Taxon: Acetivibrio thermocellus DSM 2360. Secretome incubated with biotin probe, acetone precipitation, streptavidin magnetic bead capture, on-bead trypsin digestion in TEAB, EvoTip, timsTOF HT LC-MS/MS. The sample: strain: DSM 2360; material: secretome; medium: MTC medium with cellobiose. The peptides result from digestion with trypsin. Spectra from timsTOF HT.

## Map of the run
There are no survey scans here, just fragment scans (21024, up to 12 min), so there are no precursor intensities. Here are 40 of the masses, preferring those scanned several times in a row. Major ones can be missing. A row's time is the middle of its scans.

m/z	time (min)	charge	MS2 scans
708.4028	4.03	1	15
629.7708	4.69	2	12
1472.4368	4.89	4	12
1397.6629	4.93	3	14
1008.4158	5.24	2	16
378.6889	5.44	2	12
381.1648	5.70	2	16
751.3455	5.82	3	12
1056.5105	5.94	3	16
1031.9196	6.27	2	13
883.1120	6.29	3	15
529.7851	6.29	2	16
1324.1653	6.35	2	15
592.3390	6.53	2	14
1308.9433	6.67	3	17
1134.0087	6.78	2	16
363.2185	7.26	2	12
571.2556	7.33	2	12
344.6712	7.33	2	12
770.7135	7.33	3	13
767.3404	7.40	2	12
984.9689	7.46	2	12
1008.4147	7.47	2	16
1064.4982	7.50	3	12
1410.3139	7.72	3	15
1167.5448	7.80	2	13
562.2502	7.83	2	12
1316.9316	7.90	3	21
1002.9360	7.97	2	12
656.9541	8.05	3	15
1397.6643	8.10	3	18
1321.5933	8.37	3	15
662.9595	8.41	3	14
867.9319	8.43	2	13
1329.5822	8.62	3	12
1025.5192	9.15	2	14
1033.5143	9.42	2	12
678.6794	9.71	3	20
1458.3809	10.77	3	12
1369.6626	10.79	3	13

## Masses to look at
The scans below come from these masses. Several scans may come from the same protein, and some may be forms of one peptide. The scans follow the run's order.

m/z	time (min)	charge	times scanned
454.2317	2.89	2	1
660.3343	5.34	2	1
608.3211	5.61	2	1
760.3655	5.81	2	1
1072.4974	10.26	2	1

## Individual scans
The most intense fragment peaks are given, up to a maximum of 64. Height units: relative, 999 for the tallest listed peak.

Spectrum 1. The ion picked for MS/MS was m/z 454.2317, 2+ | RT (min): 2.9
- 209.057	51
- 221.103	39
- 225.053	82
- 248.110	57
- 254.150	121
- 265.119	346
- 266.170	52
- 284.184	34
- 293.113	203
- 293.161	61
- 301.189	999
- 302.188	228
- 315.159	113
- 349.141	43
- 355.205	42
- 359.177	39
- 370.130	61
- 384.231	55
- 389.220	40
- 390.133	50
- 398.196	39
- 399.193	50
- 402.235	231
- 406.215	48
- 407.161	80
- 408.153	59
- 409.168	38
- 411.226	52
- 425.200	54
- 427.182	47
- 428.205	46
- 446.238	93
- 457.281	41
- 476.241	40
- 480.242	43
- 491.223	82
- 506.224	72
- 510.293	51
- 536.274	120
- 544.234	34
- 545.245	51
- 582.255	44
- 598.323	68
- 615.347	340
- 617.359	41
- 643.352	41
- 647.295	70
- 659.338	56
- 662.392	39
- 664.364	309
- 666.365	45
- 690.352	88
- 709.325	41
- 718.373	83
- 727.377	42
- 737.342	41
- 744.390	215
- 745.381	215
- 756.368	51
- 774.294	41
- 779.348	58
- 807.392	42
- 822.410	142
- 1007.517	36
Fragment ions: 301.189 (y3 +PGK), 402.235 (y4 +T), 615.347 (y6 +NV), 744.390 (y7 +E), 293.113 (b2 +YE), 407.161 (b3 +N), 506.224 (b4 +V), 598.323 (y6-NH3), 390.133 (b3-NH3), 265.119 (a2)
Leading candidate: YENVTPGK
Confidence in the match: 0.98

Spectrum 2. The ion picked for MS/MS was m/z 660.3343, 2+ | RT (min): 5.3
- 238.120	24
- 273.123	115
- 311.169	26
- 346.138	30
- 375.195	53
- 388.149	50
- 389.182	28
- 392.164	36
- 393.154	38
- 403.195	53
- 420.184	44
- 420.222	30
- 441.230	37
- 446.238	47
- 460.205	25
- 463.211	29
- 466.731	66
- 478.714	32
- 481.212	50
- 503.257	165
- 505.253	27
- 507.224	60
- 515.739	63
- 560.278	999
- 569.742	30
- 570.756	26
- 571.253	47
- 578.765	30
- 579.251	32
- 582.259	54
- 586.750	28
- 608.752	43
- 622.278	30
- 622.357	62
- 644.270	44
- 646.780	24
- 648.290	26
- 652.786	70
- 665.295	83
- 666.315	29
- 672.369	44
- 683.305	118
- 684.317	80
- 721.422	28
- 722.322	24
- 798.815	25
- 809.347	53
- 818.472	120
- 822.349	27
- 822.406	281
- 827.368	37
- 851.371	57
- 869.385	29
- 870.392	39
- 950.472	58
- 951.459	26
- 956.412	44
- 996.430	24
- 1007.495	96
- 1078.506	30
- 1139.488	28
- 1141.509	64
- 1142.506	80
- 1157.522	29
Fragment ions: 622.357 (y5), 721.422 (y6 +V), 818.472 (y7 +P), 273.123 (b3 +SAN), 388.149 (b4 +D)
Leading candidate: SANDNPVAYQLK
Confidence in the match: 0.90

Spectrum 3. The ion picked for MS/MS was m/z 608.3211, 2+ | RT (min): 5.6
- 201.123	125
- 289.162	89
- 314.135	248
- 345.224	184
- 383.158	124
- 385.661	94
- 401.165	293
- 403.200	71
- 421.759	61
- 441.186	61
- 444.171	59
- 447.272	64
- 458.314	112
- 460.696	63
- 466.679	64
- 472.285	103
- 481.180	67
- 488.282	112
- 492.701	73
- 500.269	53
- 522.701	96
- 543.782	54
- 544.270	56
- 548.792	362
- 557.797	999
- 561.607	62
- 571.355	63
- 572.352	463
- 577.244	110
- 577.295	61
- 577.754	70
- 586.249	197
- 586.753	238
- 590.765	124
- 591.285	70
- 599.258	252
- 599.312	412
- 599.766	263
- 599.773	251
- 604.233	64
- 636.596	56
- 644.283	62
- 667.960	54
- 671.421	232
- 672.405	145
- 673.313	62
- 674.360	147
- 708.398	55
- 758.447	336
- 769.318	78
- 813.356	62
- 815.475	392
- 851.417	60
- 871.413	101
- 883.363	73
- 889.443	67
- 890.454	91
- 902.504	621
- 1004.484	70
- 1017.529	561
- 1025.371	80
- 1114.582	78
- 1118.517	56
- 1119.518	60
Fragment ions: 345.224 (y3 +GLR), 458.314 (y4 +I), 572.352 (y5 +N), 671.421 (y6 +V), 758.447 (y7 +S), 815.475 (y8 +G), 902.504 (y9 +S), 1017.529 (y10 +D), 1114.582 (y11 +P), 557.797 (y11²⁺), 314.135 (b3 +TPD), 401.165 (b4 +S), 644.283 (b7 +GSV), 871.413 (b9 +NI), 500.269 (y10-H2O²⁺), 548.792 (y11-H2O²⁺), 383.158 (b4-H2O), 599.312 (precursor-H2O²⁺), 444.171 (int(PDSGS))
Leading candidate: TPDSGSVNIGLR
Confidence in the match: 0.99

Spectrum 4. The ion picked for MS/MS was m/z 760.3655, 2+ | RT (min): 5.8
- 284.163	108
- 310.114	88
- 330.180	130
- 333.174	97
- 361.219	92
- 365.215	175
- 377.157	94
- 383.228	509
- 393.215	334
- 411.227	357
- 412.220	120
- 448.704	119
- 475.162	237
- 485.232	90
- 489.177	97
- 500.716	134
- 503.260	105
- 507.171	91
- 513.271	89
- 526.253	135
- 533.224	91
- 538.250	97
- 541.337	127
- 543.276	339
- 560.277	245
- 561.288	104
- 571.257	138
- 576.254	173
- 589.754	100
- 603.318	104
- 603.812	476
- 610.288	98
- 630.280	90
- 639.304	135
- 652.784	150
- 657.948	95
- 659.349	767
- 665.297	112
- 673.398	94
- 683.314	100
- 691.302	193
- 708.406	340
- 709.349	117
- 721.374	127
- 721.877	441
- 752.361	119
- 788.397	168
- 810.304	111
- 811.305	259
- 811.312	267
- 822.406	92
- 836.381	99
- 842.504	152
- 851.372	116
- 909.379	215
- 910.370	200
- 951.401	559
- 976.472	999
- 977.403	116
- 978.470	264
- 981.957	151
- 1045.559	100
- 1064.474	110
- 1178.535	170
Fragment ions: 361.219 (y3 +VSR), 836.381 (y8), 951.401 (y9 +D), 1064.474 (y10 +I), 1178.535 (y11 +N), 639.304 (y12²⁺ +V), 560.277 (y5-NH3)
Leading candidate: ELVNIDGDSESVSR
Confidence in the match: 0.90

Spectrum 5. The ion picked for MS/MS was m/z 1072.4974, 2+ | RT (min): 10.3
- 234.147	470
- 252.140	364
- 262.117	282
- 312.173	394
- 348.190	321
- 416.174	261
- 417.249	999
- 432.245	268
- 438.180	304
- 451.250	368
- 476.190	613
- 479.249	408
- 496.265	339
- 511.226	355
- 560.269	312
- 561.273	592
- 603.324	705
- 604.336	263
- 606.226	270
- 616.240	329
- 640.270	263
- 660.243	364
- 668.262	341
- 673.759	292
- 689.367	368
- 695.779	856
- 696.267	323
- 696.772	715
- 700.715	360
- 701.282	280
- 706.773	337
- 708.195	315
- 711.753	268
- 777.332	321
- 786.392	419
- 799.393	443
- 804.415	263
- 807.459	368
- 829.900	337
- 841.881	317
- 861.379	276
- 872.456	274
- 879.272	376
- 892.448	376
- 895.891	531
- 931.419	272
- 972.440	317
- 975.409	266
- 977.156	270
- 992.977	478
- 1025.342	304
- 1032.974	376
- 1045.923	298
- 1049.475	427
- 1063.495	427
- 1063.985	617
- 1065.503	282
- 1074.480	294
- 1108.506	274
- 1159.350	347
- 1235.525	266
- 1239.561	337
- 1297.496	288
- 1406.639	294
Fragment ions: 417.249 (y3 +EIR), 603.324 (y4 +W), 972.440 (y16²⁺), 348.190 (b3 +TVF), 786.392 (y6-H2O), 560.269 (b5-H2O), 1063.495 (precursor-H2O²⁺), 1063.985 (precursor-NH3²⁺)
Leading candidate: TVFTEDFENGLSSNWEIR
Confidence in the match: 0.90

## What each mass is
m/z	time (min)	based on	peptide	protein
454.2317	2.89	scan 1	YENVTPGK	Carbohydrate-binding CenC domain protein (A3DJ75)
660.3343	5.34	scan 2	SANDNPVAYQLK	Carbohydrate-binding CenC domain protein (A3DJ75)
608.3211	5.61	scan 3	TPDSGSVNIGLR	Carbohydrate-binding CenC domain protein (A3DJ75)
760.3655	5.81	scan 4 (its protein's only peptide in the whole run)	ELVNIDGDSESVSR	V-type ATPase 116 kDa subunit (A3DHN5) (rests on one peptide)
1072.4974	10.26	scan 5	TVFTEDFENGLSSNWEIR	Carbohydrate-binding CenC domain protein (A3DJ75)

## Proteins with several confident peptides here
- Scans 1, 2, 3 and 5: 4 peptides of Carbohydrate-binding CenC domain protein (Cthe_2805, A3DJ75). These scans cover residues 40-57, 115-122, 162-173 and 277-288 of its 460 residues.